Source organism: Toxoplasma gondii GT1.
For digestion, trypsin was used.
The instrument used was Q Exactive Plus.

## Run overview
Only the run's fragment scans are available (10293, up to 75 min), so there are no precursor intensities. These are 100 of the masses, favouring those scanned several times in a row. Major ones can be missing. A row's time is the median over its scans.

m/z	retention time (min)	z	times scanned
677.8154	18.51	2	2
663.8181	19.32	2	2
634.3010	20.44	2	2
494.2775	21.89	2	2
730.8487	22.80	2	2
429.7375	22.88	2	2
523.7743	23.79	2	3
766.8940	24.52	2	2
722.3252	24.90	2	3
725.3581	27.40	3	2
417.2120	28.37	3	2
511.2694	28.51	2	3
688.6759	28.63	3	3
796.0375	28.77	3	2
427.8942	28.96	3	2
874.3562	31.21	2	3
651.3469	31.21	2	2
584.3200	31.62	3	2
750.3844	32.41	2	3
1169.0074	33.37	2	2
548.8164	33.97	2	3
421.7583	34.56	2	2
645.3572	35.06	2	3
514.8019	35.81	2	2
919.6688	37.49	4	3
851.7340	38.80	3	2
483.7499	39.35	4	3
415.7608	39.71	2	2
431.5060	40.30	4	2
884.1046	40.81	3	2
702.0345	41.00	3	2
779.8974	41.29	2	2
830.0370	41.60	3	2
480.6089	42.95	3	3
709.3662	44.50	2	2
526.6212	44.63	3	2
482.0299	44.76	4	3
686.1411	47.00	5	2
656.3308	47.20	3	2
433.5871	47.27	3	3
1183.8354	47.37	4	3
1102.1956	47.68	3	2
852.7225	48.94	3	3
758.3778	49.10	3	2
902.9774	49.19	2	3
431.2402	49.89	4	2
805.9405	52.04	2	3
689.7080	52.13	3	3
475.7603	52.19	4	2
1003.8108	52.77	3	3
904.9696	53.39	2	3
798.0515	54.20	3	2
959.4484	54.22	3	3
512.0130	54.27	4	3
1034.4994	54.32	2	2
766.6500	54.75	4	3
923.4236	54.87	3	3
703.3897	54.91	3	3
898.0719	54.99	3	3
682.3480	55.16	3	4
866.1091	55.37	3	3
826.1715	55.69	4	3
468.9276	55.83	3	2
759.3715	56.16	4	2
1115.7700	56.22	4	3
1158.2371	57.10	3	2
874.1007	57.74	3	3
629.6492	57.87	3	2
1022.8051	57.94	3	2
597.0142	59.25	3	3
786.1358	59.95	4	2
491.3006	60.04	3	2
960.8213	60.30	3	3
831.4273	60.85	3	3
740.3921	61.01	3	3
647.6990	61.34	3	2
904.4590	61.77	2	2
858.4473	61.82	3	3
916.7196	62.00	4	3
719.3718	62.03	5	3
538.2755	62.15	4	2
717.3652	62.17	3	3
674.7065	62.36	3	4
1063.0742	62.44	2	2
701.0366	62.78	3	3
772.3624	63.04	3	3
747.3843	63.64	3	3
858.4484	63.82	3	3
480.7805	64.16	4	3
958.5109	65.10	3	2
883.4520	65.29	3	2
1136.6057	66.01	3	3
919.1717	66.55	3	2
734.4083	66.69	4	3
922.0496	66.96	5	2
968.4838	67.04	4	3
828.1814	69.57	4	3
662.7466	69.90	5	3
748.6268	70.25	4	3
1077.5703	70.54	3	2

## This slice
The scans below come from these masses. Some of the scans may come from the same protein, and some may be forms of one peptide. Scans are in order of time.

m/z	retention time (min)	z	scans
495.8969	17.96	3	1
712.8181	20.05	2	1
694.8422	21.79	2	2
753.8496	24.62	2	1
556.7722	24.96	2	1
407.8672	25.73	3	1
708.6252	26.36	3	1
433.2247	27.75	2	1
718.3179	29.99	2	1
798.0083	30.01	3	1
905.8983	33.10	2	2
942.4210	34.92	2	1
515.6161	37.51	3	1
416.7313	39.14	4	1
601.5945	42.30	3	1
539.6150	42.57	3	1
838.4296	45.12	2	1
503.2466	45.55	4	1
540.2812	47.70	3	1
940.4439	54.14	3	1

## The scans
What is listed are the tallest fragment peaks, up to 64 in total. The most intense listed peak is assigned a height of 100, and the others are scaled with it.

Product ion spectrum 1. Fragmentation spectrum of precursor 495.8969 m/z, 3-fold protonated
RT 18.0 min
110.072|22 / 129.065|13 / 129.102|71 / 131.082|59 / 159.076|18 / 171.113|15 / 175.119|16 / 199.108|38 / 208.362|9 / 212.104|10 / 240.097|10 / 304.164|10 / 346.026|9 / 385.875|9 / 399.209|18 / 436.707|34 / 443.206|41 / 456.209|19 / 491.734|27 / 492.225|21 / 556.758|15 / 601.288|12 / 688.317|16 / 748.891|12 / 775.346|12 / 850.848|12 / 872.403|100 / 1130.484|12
Matches:
  SAPTEQPSSAMHSR (confidence 99%)
Source protein: Tetratricopeptide repeat-containing protein (TGGT1_294898, S7VXI5)
What each peak is: 110.072: imm H; 131.082: a2; 159.076: b2; 171.113: PT-CO internal; 175.119: y1; 199.108: PT internal; 399.209: y3; 436.707: y8²⁺; 443.206: y12³⁺; 456.209: PTEQ internal; 491.734: y9-H2O²⁺; 492.225: y9-NH3²⁺; 601.288: y5; 688.317: y6; 775.346: y7; 872.403: y8

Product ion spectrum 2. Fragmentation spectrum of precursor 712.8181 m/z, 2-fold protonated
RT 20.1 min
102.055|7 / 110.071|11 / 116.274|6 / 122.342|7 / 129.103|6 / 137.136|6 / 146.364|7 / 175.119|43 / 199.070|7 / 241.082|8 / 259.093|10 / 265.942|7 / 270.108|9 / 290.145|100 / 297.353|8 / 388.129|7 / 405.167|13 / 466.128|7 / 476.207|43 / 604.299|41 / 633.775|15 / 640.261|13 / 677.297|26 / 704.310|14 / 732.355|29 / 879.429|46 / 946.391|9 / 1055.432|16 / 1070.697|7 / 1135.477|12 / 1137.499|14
Matches:
  ASEEEFQKADDR (confidence 99%)
Source protein: RNA recognition motif-containing protein (TGGT1_236540, S7URE6)
What each peak is: 102.055: imm E; 175.119: y1; 241.082: EE-H2O internal; 259.093: EE internal; 270.108: b3-H2O; 290.145: y2; 388.129: EEE internal; 405.167: y3; 476.207: y4; 604.299: y5; 633.775: y10²⁺; 677.297: y11²⁺; 704.310: prec-NH3²⁺; 732.355: y6; 879.429: y7; 1135.477: b10; 1137.499: y9

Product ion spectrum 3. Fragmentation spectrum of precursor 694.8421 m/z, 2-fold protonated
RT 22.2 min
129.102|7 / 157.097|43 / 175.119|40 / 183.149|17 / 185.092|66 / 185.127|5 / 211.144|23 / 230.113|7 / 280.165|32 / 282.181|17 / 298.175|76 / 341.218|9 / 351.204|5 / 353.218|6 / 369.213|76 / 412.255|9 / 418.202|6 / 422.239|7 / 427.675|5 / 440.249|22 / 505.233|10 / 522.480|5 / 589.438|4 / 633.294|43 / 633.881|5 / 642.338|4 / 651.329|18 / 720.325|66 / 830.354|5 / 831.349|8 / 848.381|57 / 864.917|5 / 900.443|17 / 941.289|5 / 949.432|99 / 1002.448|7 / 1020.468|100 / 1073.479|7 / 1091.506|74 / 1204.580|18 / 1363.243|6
Matches:
  SPLAATQSGASAGDR (confidence 99%)
Source protein: Protein phosphatase 2C domain-containing protein (TGGT1_224240, S7W4N8)
What each peak is: 157.097: a2; 175.119: y1; 183.149: PL-CO internal; 185.092: b2; 185.127: LA internal; 211.144: PL internal; 230.113: TQ internal; 280.165: b3-H2O; 282.181: PLA internal; 298.175: b3; 341.218: a4; 351.204: b4-H2O; 353.218: PLAA internal; 369.213: b4; 412.255: a5; 418.202: y4; 422.239: b5-H2O; 440.249: b5; 505.233: y5; 633.294: y7; 651.329: y14²⁺; 720.325: y8; 831.349: y9-NH3; 848.381: y9; 949.432: y10; 1020.468: y11; 1091.506: y12; 1204.580: y13

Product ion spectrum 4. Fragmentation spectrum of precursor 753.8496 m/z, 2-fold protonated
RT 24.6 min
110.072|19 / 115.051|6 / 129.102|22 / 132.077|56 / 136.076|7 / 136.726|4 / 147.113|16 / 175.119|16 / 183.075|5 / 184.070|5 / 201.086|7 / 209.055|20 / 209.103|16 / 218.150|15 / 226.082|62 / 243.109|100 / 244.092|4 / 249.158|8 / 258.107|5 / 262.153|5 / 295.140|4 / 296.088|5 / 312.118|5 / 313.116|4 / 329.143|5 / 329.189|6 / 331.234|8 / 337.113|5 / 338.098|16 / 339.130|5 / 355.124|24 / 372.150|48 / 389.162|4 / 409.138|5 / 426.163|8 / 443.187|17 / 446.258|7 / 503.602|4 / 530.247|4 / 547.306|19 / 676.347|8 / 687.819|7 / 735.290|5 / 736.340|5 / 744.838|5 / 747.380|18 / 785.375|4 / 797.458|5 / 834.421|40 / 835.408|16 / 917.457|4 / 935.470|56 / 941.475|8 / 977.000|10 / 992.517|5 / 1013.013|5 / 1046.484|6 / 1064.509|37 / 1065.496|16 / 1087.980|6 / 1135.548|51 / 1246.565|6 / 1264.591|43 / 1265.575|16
Matches:
  NQEAETSAETDLAK (confidence 99%)
Source protein: Methionine aminopeptidase (TGGT1_248850, S7W953)
What each peak is: 129.102: y1-H2O; 147.113: y1; 183.075: EA-H2O internal; 201.086: EA internal; 218.150: y2; 226.082: b2-NH3; 243.109: b2; 258.107: QE internal; 329.143: QEA internal; 331.234: y3; 355.124: b3-NH3; 372.150: b3; 426.163: b4-NH3; 443.187: b4; 446.258: y4; 547.306: y5; 676.347: y6; 687.819: y13-H2O²⁺; 744.838: prec-H2O²⁺; 747.380: y7; 834.421: y8; 917.457: y9-H2O; 935.470: y9; 1046.484: y10-H2O; 1064.509: y10; 1135.548: y11; 1246.565: y12-H2O; 1264.591: y12

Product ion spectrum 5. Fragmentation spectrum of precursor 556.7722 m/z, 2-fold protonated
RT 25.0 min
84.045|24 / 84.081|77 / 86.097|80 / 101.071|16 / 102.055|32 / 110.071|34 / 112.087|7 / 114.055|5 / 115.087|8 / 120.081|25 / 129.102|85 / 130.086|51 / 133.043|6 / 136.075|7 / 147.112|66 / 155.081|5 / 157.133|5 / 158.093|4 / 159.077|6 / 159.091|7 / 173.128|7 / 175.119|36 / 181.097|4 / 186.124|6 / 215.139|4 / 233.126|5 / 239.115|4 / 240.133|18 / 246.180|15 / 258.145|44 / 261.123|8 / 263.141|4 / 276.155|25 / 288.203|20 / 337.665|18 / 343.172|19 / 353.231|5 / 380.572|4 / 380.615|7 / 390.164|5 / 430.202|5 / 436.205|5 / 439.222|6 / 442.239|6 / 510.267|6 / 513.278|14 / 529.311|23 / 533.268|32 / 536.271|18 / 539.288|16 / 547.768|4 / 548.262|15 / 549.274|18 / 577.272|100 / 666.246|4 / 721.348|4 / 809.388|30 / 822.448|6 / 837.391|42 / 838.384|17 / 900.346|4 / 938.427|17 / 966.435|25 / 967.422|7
Matches:
  RADSFPYEK (confidence 99%)
Source protein: Endoplasmic reticulum retention receptor (TGGT1_256000, A0A125YGT4)
What each peak is: 84.045: imm E-H2O; 84.081: imm K-NH3; 102.055: imm E; 112.087: imm R-NH3; 120.081: imm F; 129.102: y1-H2O; 130.086: y1-NH3; 136.075: imm Y; 147.112: y1; 258.145: y2-H2O; 276.155: y2; 337.665: b6²⁺; 343.172: b3; 390.164: PYE internal; 430.202: b4; 439.222: y3; 536.271: y4; 547.768: prec-H2O²⁺; 548.262: prec-NH3²⁺; 549.274: a5; 577.272: b5; 809.388: a7; 837.391: b7; 938.427: y8-H2O; 966.435: b8

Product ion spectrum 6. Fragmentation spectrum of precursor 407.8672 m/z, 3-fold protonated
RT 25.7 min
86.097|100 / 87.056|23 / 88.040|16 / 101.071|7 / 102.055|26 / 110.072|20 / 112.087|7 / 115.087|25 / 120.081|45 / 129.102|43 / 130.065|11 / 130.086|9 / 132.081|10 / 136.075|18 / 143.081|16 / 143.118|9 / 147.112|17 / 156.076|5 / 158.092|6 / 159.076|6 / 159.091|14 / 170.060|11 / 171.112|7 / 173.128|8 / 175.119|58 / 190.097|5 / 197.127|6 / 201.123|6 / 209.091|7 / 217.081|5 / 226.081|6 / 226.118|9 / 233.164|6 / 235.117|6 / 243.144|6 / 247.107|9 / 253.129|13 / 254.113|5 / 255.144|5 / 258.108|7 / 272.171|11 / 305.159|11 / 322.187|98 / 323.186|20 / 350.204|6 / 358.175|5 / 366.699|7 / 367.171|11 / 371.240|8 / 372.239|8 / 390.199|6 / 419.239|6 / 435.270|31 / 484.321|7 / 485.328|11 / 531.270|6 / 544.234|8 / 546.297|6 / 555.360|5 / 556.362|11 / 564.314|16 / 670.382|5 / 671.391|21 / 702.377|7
Matches:
  NKDEGNELFR (confidence 98%)
Source protein: Tetratricopeptide repeat-containing protein (TGGT1_294898, S7VXI5)
What each peak is: 86.097: imm L/I; 87.056: a1; 88.040: imm D; 102.055: imm E; 112.087: imm R-NH3; 120.081: imm F; 158.092: y1-NH3; 175.119: y1; 226.118: b2-NH3; 243.144: b2; 305.159: y2-NH3; 322.187: y2; 358.175: b3; 390.199: ELF internal; 435.270: y3; 544.234: b5; 546.297: y4-H2O; 564.314: y4

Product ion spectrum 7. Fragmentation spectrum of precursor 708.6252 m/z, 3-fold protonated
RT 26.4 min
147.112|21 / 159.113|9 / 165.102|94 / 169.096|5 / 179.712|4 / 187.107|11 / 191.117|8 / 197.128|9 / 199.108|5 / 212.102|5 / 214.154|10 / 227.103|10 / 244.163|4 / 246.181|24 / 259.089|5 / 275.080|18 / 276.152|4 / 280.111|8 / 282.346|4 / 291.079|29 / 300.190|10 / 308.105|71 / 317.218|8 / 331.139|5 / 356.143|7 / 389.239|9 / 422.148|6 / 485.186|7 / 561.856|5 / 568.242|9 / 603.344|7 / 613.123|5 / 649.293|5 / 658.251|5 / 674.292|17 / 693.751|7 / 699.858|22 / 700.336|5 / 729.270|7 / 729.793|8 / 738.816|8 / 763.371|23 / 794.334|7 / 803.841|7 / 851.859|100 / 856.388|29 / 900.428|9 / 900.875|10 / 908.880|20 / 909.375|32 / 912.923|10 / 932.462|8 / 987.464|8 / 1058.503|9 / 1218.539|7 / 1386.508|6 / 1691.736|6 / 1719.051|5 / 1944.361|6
Matches:
  FC[Carbamidomethyl]NPEEEC[Carbamidomethyl]ASHC[Carbamidomethyl]GSAAAVK (confidence 99%)
Source protein: Micronemal protein 8 (MIC8, Q9BIM7)
What each peak is: 147.112: y1; 159.113: y3²⁺; 199.108: PE-CO internal; 212.102: NP internal; 227.103: PE internal; 246.181: y2; 259.089: EE internal; 275.080: C[Carbamidomethyl]N internal; 280.111: a2; 300.190: y3-NH3; 308.105: b2; 317.218: y3; 356.143: PEE internal; 422.148: b3; 485.186: PEEE internal; 568.242: y16³⁺; 603.344: y7; 674.292: y13²⁺; 738.816: y14²⁺; 763.371: y8; 794.334: y15-H2O²⁺; 851.859: y16²⁺; 900.428: y9; 908.880: y17²⁺; 909.375: y17²⁺ iso1; 987.464: y10; 1058.503: y11; 1218.539: y12

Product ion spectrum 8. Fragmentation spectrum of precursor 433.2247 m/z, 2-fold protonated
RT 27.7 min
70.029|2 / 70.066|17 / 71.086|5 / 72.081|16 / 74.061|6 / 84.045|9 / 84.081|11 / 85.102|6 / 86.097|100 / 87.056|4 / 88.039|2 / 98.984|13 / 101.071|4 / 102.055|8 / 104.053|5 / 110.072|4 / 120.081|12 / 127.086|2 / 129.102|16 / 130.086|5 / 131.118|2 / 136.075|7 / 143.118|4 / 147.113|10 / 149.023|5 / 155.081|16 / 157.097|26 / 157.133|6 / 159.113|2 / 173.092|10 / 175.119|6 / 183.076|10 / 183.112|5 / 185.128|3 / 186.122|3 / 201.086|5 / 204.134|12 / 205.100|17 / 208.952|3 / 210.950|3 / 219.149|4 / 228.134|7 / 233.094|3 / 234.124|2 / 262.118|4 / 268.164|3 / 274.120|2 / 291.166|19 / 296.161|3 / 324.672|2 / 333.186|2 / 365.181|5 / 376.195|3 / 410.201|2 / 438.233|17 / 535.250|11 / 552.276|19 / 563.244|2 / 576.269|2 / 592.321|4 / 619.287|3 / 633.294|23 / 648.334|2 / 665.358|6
Matches:
  EALNFSGK (confidence 99%)
Source protein: Cleft lip and palate transmembrane protein 1 (Clptm1) protein (TGGT1_299110, S7UMP9)
What each peak is: 84.045: imm E-H2O; 84.081: imm K-NH3; 86.097: imm L/I; 87.056: imm N; 102.055: a1; 120.081: imm F; 129.102: y1-H2O; 130.086: y1-NH3; 147.113: y1; 157.133: AL-CO internal; 173.092: a2; 183.076: b2-H2O; 185.128: AL internal; 186.122: y2-H2O; 201.086: b2; 204.134: y2; 228.134: LN internal; 234.124: NF-CO internal; 262.118: NF internal; 291.166: y3; 296.161: b3-H2O; 324.672: y6-NH3²⁺; 333.186: y6²⁺; 410.201: b4-H2O; 438.233: y4; 535.250: y5-NH3; 552.276: y5; 648.334: y6-NH3; 665.358: y6

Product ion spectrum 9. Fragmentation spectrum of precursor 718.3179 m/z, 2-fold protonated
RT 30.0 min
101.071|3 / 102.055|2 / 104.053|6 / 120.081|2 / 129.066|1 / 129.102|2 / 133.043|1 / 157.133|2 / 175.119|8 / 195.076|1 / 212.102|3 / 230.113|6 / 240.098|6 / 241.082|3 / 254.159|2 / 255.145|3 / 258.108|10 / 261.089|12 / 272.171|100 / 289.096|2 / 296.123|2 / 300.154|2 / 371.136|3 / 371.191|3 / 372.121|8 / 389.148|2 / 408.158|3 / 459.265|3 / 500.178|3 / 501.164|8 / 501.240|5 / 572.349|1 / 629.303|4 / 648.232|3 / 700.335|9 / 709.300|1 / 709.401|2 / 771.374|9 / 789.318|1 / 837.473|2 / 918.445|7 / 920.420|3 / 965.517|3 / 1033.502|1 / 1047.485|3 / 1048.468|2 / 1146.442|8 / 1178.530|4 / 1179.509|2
Matches:
  QEMEFAAQGGDPR (confidence 99%)
Source protein: RNA recognition motif-containing protein (TGGT1_236540, S7URE6)
What each peak is: 101.071: a1; 102.055: imm E; 104.053: imm M; 120.081: imm F; 175.119: y1; 230.113: a2; 240.098: b2-H2O; 241.082: b2-NH3; 254.159: y2-H2O; 255.145: y2-NH3; 258.108: b2; 261.089: EM internal; 272.171: y2; 371.136: b3-H2O; 372.121: b3-NH3; 389.148: b3; 408.158: MEF internal; 500.178: b4-H2O; 501.164: b4-NH3; 501.240: y5; 629.303: y6; 648.232: b5-NH3; 700.335: y7; 771.374: y8; 789.318: b7-H2O; 918.445: y9; 1047.485: y10; 1146.442: b11-H2O; 1178.530: y11

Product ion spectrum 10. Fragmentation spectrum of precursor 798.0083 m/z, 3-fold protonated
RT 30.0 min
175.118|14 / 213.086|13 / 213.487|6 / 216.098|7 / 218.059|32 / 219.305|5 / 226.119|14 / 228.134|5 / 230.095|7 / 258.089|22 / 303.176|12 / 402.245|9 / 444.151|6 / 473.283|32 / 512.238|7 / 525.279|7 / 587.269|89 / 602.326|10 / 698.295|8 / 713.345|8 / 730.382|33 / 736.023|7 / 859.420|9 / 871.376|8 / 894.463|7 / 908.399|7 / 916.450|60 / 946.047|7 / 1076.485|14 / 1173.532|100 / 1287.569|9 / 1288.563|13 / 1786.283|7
Matches:
  GC[Carbamidomethyl]VEGNQC[Carbamidomethyl]SLNPC[Carbamidomethyl]GEQEAVQR (confidence 99%)
Source protein: Micronemal protein 8 (MIC8, Q9BIM7)
What each peak is: 175.118: y1; 218.059: b2; 228.134: LN internal; 230.095: PC[Carbamidomethyl]-CO internal; 258.089: PC[Carbamidomethyl] internal; 303.176: y2; 402.245: y3; 444.151: PC[Carbamidomethyl]GE internal; 473.283: y4; 587.269: y10²⁺; 602.326: y5; 730.382: y6; 859.420: y7; 916.450: y8; 1076.485: y9; 1173.532: y10; 1287.569: y11; 1288.563: y11 iso1

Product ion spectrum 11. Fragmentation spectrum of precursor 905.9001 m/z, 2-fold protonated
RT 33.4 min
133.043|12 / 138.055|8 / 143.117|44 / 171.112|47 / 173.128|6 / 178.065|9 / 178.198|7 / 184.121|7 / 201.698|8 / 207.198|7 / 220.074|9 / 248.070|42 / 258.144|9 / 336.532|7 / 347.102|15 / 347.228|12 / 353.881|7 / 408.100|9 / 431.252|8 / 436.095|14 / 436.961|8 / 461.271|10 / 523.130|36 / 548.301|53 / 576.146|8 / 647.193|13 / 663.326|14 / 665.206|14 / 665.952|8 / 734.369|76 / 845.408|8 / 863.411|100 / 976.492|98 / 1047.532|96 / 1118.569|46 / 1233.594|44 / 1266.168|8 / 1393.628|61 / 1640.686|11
Matches:
  AVSC[Carbamidomethyl]C[Carbamidomethyl]DAALEADSNSLK (confidence 99%)
Source protein: Tetratricopeptide repeat-containing protein (TGGT1_294898, S7VXI5)
What each peak is: 133.043: imm C(cam); 143.117: a2; 171.112: b2; 220.074: SC[Carbamidomethyl]-CO internal; 248.070: SC[Carbamidomethyl] internal; 258.144: b3; 347.102: C[Carbamidomethyl]DA internal; 347.228: y3; 408.100: SC[Carbamidomethyl]C[Carbamidomethyl] internal; 436.095: C[Carbamidomethyl]C[Carbamidomethyl]D internal; 461.271: y4; 523.130: SC[Carbamidomethyl]C[Carbamidomethyl]D internal; 548.301: y5; 663.326: y6; 734.369: y7; 863.411: y8; 976.492: y9; 1047.532: y10; 1118.569: y11; 1233.594: y12; 1393.628: y13; 1640.686: y15

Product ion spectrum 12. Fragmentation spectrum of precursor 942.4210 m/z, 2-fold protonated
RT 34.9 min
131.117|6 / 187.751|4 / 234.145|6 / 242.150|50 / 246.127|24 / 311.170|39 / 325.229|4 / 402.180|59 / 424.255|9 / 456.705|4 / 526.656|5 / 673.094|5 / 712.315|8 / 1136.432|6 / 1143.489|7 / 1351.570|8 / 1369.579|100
Matches:
  LQC[Carbamidomethyl]LPESTDQTDFDSK (confidence 90%)
Source protein: Micronemal protein 8 (MIC8, Q9BIM7)
What each peak is: 234.145: y2; 242.150: b2; 402.180: b3; 712.315: y6; 1143.489: y10; 1351.570: y12-H2O; 1369.579: y12

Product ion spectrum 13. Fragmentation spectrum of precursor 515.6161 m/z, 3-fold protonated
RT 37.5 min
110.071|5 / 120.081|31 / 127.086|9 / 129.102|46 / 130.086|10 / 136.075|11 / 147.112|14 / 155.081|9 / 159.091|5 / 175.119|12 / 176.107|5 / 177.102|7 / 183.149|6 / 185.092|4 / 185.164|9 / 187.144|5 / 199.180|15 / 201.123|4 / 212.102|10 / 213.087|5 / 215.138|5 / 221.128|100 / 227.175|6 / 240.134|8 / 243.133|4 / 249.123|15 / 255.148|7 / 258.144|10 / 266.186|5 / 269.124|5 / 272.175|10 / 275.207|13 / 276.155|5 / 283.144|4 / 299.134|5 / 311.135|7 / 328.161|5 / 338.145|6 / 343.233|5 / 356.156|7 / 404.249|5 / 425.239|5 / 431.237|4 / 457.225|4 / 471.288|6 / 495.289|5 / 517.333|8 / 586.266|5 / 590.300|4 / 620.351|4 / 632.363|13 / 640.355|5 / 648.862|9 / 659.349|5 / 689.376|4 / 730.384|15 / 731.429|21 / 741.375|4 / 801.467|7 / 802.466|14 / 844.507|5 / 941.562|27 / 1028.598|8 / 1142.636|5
Matches:
  TFGPNSPIVDIEKK (confidence 99%)
Source protein: Cleft lip and palate transmembrane protein 1 (Clptm1) protein (TGGT1_299110, S7UMP9)
What each peak is: 120.081: imm F; 127.086: GP-CO internal; 129.102: y1-H2O; 130.086: y1-NH3; 147.112: y1; 155.081: GP internal; 185.092: SP internal; 212.102: PN internal; 215.138: IE-CO internal; 221.128: a2; 240.134: EK-H2O internal; 243.133: IE internal; 249.123: b2; 258.144: EK internal; 269.124: GPN internal; 275.207: y2; 299.134: PNS internal; 356.156: GPNS internal; 404.249: y3; 425.239: PIVD internal; 471.288: y8²⁺; 517.333: y4; 586.266: b6-H2O; 620.351: y11²⁺; 632.363: y5; 640.355: y12-NH3²⁺; 648.862: y12²⁺; 731.429: y6; 844.507: y7; 941.562: y8; 1028.598: y9; 1142.636: y10

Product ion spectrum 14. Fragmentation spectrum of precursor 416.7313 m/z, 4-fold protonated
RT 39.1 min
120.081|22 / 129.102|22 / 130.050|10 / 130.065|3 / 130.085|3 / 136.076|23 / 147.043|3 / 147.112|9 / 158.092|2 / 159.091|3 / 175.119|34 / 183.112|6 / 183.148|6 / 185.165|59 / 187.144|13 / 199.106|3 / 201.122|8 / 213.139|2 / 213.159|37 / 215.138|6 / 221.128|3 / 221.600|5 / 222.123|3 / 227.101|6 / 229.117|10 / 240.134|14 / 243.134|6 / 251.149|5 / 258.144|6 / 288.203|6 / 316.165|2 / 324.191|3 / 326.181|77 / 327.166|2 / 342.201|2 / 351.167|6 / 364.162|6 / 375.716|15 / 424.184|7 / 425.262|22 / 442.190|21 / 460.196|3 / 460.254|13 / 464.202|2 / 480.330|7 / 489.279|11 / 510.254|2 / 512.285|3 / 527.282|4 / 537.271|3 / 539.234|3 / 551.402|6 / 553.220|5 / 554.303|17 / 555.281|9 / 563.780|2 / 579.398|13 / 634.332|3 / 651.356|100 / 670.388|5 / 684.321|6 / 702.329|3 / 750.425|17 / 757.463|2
Matches:
  EKSDLEVIVPEHLR (confidence 99%)
Source protein: Cleft lip and palate transmembrane protein 1 (Clptm1) protein (TGGT1_299110, S7UMP9)
What each peak is: 158.092: y1-NH3; 175.119: y1; 185.165: VI-CO internal; 199.106: PE-CO internal; 201.122: DL-CO internal; 213.159: VI internal; 215.138: LE-CO internal; 221.600: b4-H2O²⁺; 227.101: PE internal; 229.117: DL internal; 240.134: b2-H2O; 243.134: LE internal; 251.149: HL internal; 258.144: b2; 288.203: y2; 324.191: LEV-H2O internal; 326.181: y5²⁺; 327.166: b3-H2O; 342.201: LEV internal; 364.162: PEH internal; 375.716: y6²⁺; 425.262: y3; 442.190: b4-H2O; 512.285: y13³⁺; 554.303: y4; 555.281: b5-H2O; 634.332: y5-NH3; 651.356: y5; 684.321: b6-H2O; 702.329: b6; 750.425: y6

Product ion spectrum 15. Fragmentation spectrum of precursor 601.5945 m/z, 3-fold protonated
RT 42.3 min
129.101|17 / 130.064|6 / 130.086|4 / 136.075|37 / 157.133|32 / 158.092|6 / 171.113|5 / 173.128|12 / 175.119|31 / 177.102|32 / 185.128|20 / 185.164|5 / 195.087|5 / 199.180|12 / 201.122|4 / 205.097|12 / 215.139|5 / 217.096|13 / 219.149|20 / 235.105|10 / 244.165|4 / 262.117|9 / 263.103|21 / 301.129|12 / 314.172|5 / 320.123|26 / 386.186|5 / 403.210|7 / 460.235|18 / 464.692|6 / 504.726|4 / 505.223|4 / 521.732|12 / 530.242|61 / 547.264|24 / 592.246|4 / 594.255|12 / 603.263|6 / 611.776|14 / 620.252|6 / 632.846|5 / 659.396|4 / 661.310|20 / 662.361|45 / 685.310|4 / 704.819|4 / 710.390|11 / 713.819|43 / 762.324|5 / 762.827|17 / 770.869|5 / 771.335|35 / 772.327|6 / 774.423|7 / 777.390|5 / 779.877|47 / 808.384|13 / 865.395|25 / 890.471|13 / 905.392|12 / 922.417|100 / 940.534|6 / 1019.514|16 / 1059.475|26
Matches:
  GGFDGFYHGGFNSGPMR (confidence 99%)
Source protein: RNA recognition motif-containing protein (TGGT1_236540, S7URE6)
What each peak is: 136.075: imm Y; 158.092: y1-NH3; 175.119: y1; 177.102: GF-CO internal; 195.087: HG internal; 205.097: GF internal; 262.117: b3; 263.103: FD internal; 301.129: YH internal; 320.123: GFD internal; 386.186: y3-NH3; 403.210: y3; 460.235: y4; 521.732: y10-NH3²⁺; 530.242: y10²⁺; 547.264: y5; 603.263: y11-NH3²⁺; 611.776: y11²⁺; 620.252: b12-NH3²⁺; 661.310: y6; 685.310: y12²⁺; 704.819: y13-H2O²⁺; 713.819: y13²⁺; 762.324: y14-H2O²⁺; 762.827: y14-NH3²⁺; 771.335: y14²⁺; 808.384: y7; 865.395: y8; 905.392: y9-NH3; 922.417: y9; 1059.475: y10

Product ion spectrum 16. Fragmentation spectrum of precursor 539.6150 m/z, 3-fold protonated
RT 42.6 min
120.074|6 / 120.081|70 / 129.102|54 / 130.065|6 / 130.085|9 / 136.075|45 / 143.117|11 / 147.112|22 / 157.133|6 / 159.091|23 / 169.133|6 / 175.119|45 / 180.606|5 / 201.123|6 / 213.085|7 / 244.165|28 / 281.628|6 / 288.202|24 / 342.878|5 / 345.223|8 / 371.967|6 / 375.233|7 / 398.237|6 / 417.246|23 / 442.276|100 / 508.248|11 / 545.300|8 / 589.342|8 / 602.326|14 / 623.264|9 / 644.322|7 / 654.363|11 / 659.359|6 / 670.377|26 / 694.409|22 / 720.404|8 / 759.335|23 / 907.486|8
Matches:
  TTGEAYVQLPDPGLR (confidence 90%)
Source protein: RNA recognition motif-containing protein (TGGT1_236540, S7URE6)
What each peak is: 136.075: imm Y; 175.119: y1; 288.202: y2; 345.223: y3; 442.276: y4; 623.264: b6; 654.363: y6

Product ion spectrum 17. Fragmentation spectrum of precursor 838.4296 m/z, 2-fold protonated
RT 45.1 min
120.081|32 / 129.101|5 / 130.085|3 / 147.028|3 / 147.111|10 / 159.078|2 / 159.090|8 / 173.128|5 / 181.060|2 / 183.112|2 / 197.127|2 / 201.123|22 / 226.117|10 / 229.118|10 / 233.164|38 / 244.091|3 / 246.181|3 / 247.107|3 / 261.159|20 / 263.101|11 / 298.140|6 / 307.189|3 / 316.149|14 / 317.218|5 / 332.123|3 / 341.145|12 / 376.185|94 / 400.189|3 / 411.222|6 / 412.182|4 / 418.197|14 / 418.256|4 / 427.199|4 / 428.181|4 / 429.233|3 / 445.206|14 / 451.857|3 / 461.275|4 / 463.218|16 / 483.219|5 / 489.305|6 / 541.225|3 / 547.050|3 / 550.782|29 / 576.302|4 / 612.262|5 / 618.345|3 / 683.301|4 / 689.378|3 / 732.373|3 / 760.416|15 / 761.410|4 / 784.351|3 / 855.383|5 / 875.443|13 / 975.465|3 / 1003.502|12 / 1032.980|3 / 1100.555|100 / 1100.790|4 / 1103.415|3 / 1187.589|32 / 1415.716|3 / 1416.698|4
Matches:
  LFDLSPQDAAEATAVK (confidence 99%)
Source protein: Tetratricopeptide repeat-containing protein (TGGT1_294898, S7VXI5)
What each peak is: 120.081: imm F; 129.101: y1-H2O; 130.085: y1-NH3; 147.111: y1; 173.128: LS-CO internal; 183.112: LS-H2O internal; 201.123: LS internal; 226.117: PQ internal; 229.118: DL internal; 233.164: a2; 244.091: QD internal; 246.181: y2; 261.159: b2; 263.101: FD internal; 298.140: DLS-H2O internal; 316.149: DLS internal; 317.218: y3; 341.145: PQD internal; 376.185: b3; 412.182: PQDA internal; 463.218: FDLS internal; 483.219: PQDAA internal; 489.305: y5; 550.782: y11²⁺; 576.302: b5; 612.262: PQDAAE internal; 618.345: y6; 689.378: y7; 760.416: y8; 875.443: y9; 1003.502: y10; 1100.555: y11; 1187.589: y12

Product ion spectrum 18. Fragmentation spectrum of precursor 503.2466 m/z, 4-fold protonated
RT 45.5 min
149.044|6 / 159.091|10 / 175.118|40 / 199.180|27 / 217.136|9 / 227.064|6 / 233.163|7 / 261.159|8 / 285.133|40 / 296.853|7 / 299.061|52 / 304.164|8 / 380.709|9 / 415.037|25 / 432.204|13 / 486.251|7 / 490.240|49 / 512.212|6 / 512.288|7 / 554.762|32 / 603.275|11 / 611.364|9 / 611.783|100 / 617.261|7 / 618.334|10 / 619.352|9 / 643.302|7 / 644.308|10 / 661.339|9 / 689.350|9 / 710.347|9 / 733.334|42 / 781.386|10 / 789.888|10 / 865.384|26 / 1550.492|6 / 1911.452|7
Matches:
  FFHLGSVNSRPYDWER (confidence 99%)
Source protein: Cleft lip and palate transmembrane protein 1 (Clptm1) protein (TGGT1_299110, S7UMP9)
What each peak is: 159.091: imm W; 175.118: y1; 285.133: FH internal; 304.164: y2; 432.204: b3; 490.240: y3; 554.762: y8²⁺; 603.275: y9-NH3²⁺; 611.783: y9²⁺; 689.350: b6; 733.334: y12²⁺; 789.888: y13²⁺; 865.384: y6

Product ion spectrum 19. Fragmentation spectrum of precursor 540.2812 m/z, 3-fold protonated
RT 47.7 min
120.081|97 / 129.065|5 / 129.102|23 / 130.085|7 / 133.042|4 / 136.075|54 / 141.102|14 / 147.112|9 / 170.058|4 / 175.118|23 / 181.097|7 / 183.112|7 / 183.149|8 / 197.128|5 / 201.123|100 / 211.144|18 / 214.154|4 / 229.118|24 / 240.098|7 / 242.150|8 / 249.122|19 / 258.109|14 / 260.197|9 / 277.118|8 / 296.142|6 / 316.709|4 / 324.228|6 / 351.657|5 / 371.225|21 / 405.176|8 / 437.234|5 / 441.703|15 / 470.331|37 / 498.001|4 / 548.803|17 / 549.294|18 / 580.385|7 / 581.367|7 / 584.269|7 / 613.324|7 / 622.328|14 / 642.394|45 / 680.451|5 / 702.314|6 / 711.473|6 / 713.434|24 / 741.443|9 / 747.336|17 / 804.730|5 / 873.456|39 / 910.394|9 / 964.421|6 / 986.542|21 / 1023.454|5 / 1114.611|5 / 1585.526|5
Matches:
  DLFEQLC[Carbamidomethyl]APLKER (confidence 99%)
Source protein: Tetratricopeptide repeat-containing protein (TGGT1_294898, S7VXI5)
What each peak is: 120.081: imm F; 133.042: imm C(cam); 175.118: y1; 183.149: PL-CO internal; 201.123: a2; 211.144: PL internal; 214.154: QL-CO internal; 229.118: b2; 240.098: EQ-H2O internal; 242.150: QL internal; 249.122: FE-CO internal; 258.109: EQ internal; 277.118: FE internal; 405.176: FEQ internal; 437.234: y7²⁺; 548.803: y9-H2O²⁺; 549.294: y9-NH3²⁺; 613.324: y10-H2O²⁺; 622.328: y10²⁺; 642.394: y5; 713.434: y6; 873.456: y7; 986.542: y8; 1114.611: y9

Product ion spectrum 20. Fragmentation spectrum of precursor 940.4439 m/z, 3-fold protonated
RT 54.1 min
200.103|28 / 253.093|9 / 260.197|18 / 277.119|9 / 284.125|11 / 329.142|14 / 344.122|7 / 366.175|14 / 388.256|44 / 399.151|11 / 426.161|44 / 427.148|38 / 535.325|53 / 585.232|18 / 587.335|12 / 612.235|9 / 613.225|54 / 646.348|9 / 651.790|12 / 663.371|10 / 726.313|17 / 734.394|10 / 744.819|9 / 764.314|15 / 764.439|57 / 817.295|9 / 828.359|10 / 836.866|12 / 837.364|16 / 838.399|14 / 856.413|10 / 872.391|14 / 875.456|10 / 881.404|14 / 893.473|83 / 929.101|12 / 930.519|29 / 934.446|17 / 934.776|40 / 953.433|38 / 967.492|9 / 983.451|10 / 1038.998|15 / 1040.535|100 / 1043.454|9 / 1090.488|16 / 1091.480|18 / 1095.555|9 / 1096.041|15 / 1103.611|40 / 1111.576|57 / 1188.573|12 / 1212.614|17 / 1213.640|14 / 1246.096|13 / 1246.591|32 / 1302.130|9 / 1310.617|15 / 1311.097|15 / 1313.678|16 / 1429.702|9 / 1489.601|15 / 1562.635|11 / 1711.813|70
Matches:
  QAEDWLLDHPDADTTAFETQFGALK (confidence 99%)
Source protein: Tetratricopeptide repeat-containing protein (TGGT1_294898, S7VXI5)
What each peak is: 200.103: b2; 253.093: DH internal; 260.197: y2; 277.119: FE internal; 284.125: PDA internal; 329.142: b3; 366.175: LDH internal; 388.256: y4; 399.151: PDAD internal; 426.161: b4-H2O; 427.148: b4-NH3; 535.325: y5; 612.235: b5-H2O; 613.225: b5-NH3; 646.348: y6-NH3; 651.790: b11-H2O²⁺; 663.371: y6; 726.313: b6-NH3; 744.819: b13-H2O²⁺; 764.439: y7; 838.399: b7-H2O; 856.413: b7; 875.456: y8-H2O; 881.404: b16-H2O²⁺; 893.473: y8; 934.446: prec-H2O³⁺; 934.776: prec-NH3³⁺; 953.433: b8-H2O; 1038.998: y19²⁺; 1040.535: y9; 1090.488: b9-H2O; 1091.480: b9-NH3; 1095.555: y20²⁺; 1111.576: y10; 1188.573: y21²⁺; 1212.614: y11; 1246.096: y22²⁺; 1246.591: y22²⁺ iso1; 1310.617: y23²⁺; 1313.678: y12; 1489.601: b13-NH3; 1711.813: y16

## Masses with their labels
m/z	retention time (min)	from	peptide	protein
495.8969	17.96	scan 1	SAPTEQPSSAMHSR	Tetratricopeptide repeat-containing protein (S7VXI5)
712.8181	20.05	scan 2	ASEEEFQKADDR	RNA recognition motif-containing protein (S7URE6)
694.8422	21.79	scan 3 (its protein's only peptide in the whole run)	SPLAATQSGASAGDR	Protein phosphatase 2C domain-containing protein (S7W4N8) (rests on one peptide)
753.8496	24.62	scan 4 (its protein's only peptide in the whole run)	NQEAETSAETDLAK	Methionine aminopeptidase (S7W953) (rests on one peptide)
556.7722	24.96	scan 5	RADSFPYEK	Endoplasmic reticulum retention receptor (A0A125YGT4)
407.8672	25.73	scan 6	NKDEGNELFR	Tetratricopeptide repeat-containing protein (S7VXI5)
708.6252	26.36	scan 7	FC[Carbamidomethyl]NPEEEC[Carbamidomethyl]ASHC[Carbamidomethyl]GSAAAVK	MIC8
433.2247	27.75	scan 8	EALNFSGK	Cleft lip and palate transmembrane protein 1 (Clptm1) protein (S7UMP9)
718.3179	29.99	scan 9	QEMEFAAQGGDPR	RNA recognition motif-containing protein (S7URE6)
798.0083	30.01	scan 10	GC[Carbamidomethyl]VEGNQC[Carbamidomethyl]SLNPC[Carbamidomethyl]GEQEAVQR	MIC8
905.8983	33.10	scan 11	AVSC[Carbamidomethyl]C[Carbamidomethyl]DAALEADSNSLK	Tetratricopeptide repeat-containing protein (S7VXI5)
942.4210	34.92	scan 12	LQC[Carbamidomethyl]LPESTDQTDFDSK	MIC8
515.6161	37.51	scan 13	TFGPNSPIVDIEKK	Cleft lip and palate transmembrane protein 1 (Clptm1) protein (S7UMP9)
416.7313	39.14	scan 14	EKSDLEVIVPEHLR	Cleft lip and palate transmembrane protein 1 (Clptm1) protein (S7UMP9)
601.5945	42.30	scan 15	GGFDGFYHGGFNSGPMR	RNA recognition motif-containing protein (S7URE6)
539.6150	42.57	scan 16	TTGEAYVQLPDPGLR	RNA recognition motif-containing protein (S7URE6)
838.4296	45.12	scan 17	LFDLSPQDAAEATAVK	Tetratricopeptide repeat-containing protein (S7VXI5)
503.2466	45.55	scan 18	FFHLGSVNSRPYDWER	Cleft lip and palate transmembrane protein 1 (Clptm1) protein (S7UMP9)
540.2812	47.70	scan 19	DLFEQLC[Carbamidomethyl]APLKER	Tetratricopeptide repeat-containing protein (S7VXI5)
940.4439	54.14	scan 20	QAEDWLLDHPDADTTAFETQFGALK	Tetratricopeptide repeat-containing protein (S7VXI5)

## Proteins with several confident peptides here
- Scans 1, 6, 11, 17, 19 and 20: 6 peptides of Tetratricopeptide repeat-containing protein (TGGT1_294898, S7VXI5). These scans cover residues 35-48, 431-443, 589-613, 669-678, 699-714 and 749-765 of its 827 residues.
- Scans 2, 9, 15 and 16: 4 peptides of RNA recognition motif-containing protein (TGGT1_236540, S7URE6). These scans cover residues 93-107, 129-140, 258-274 and 487-499 of its 508 residues.
- Scans 7, 10 and 12: 3 peptides of Micronemal protein 8 (MIC8, Q9BIM7). These scans cover residues 438-456, 484-504 and 576-591 of its 684 residues.
- Scans 8, 13, 14 and 18: 4 peptides of Cleft lip and palate transmembrane protein 1 (Clptm1) protein (TGGT1_299110, S7UMP9). These scans cover residues 85-100, 120-141 and 234-247 of its 619 residues.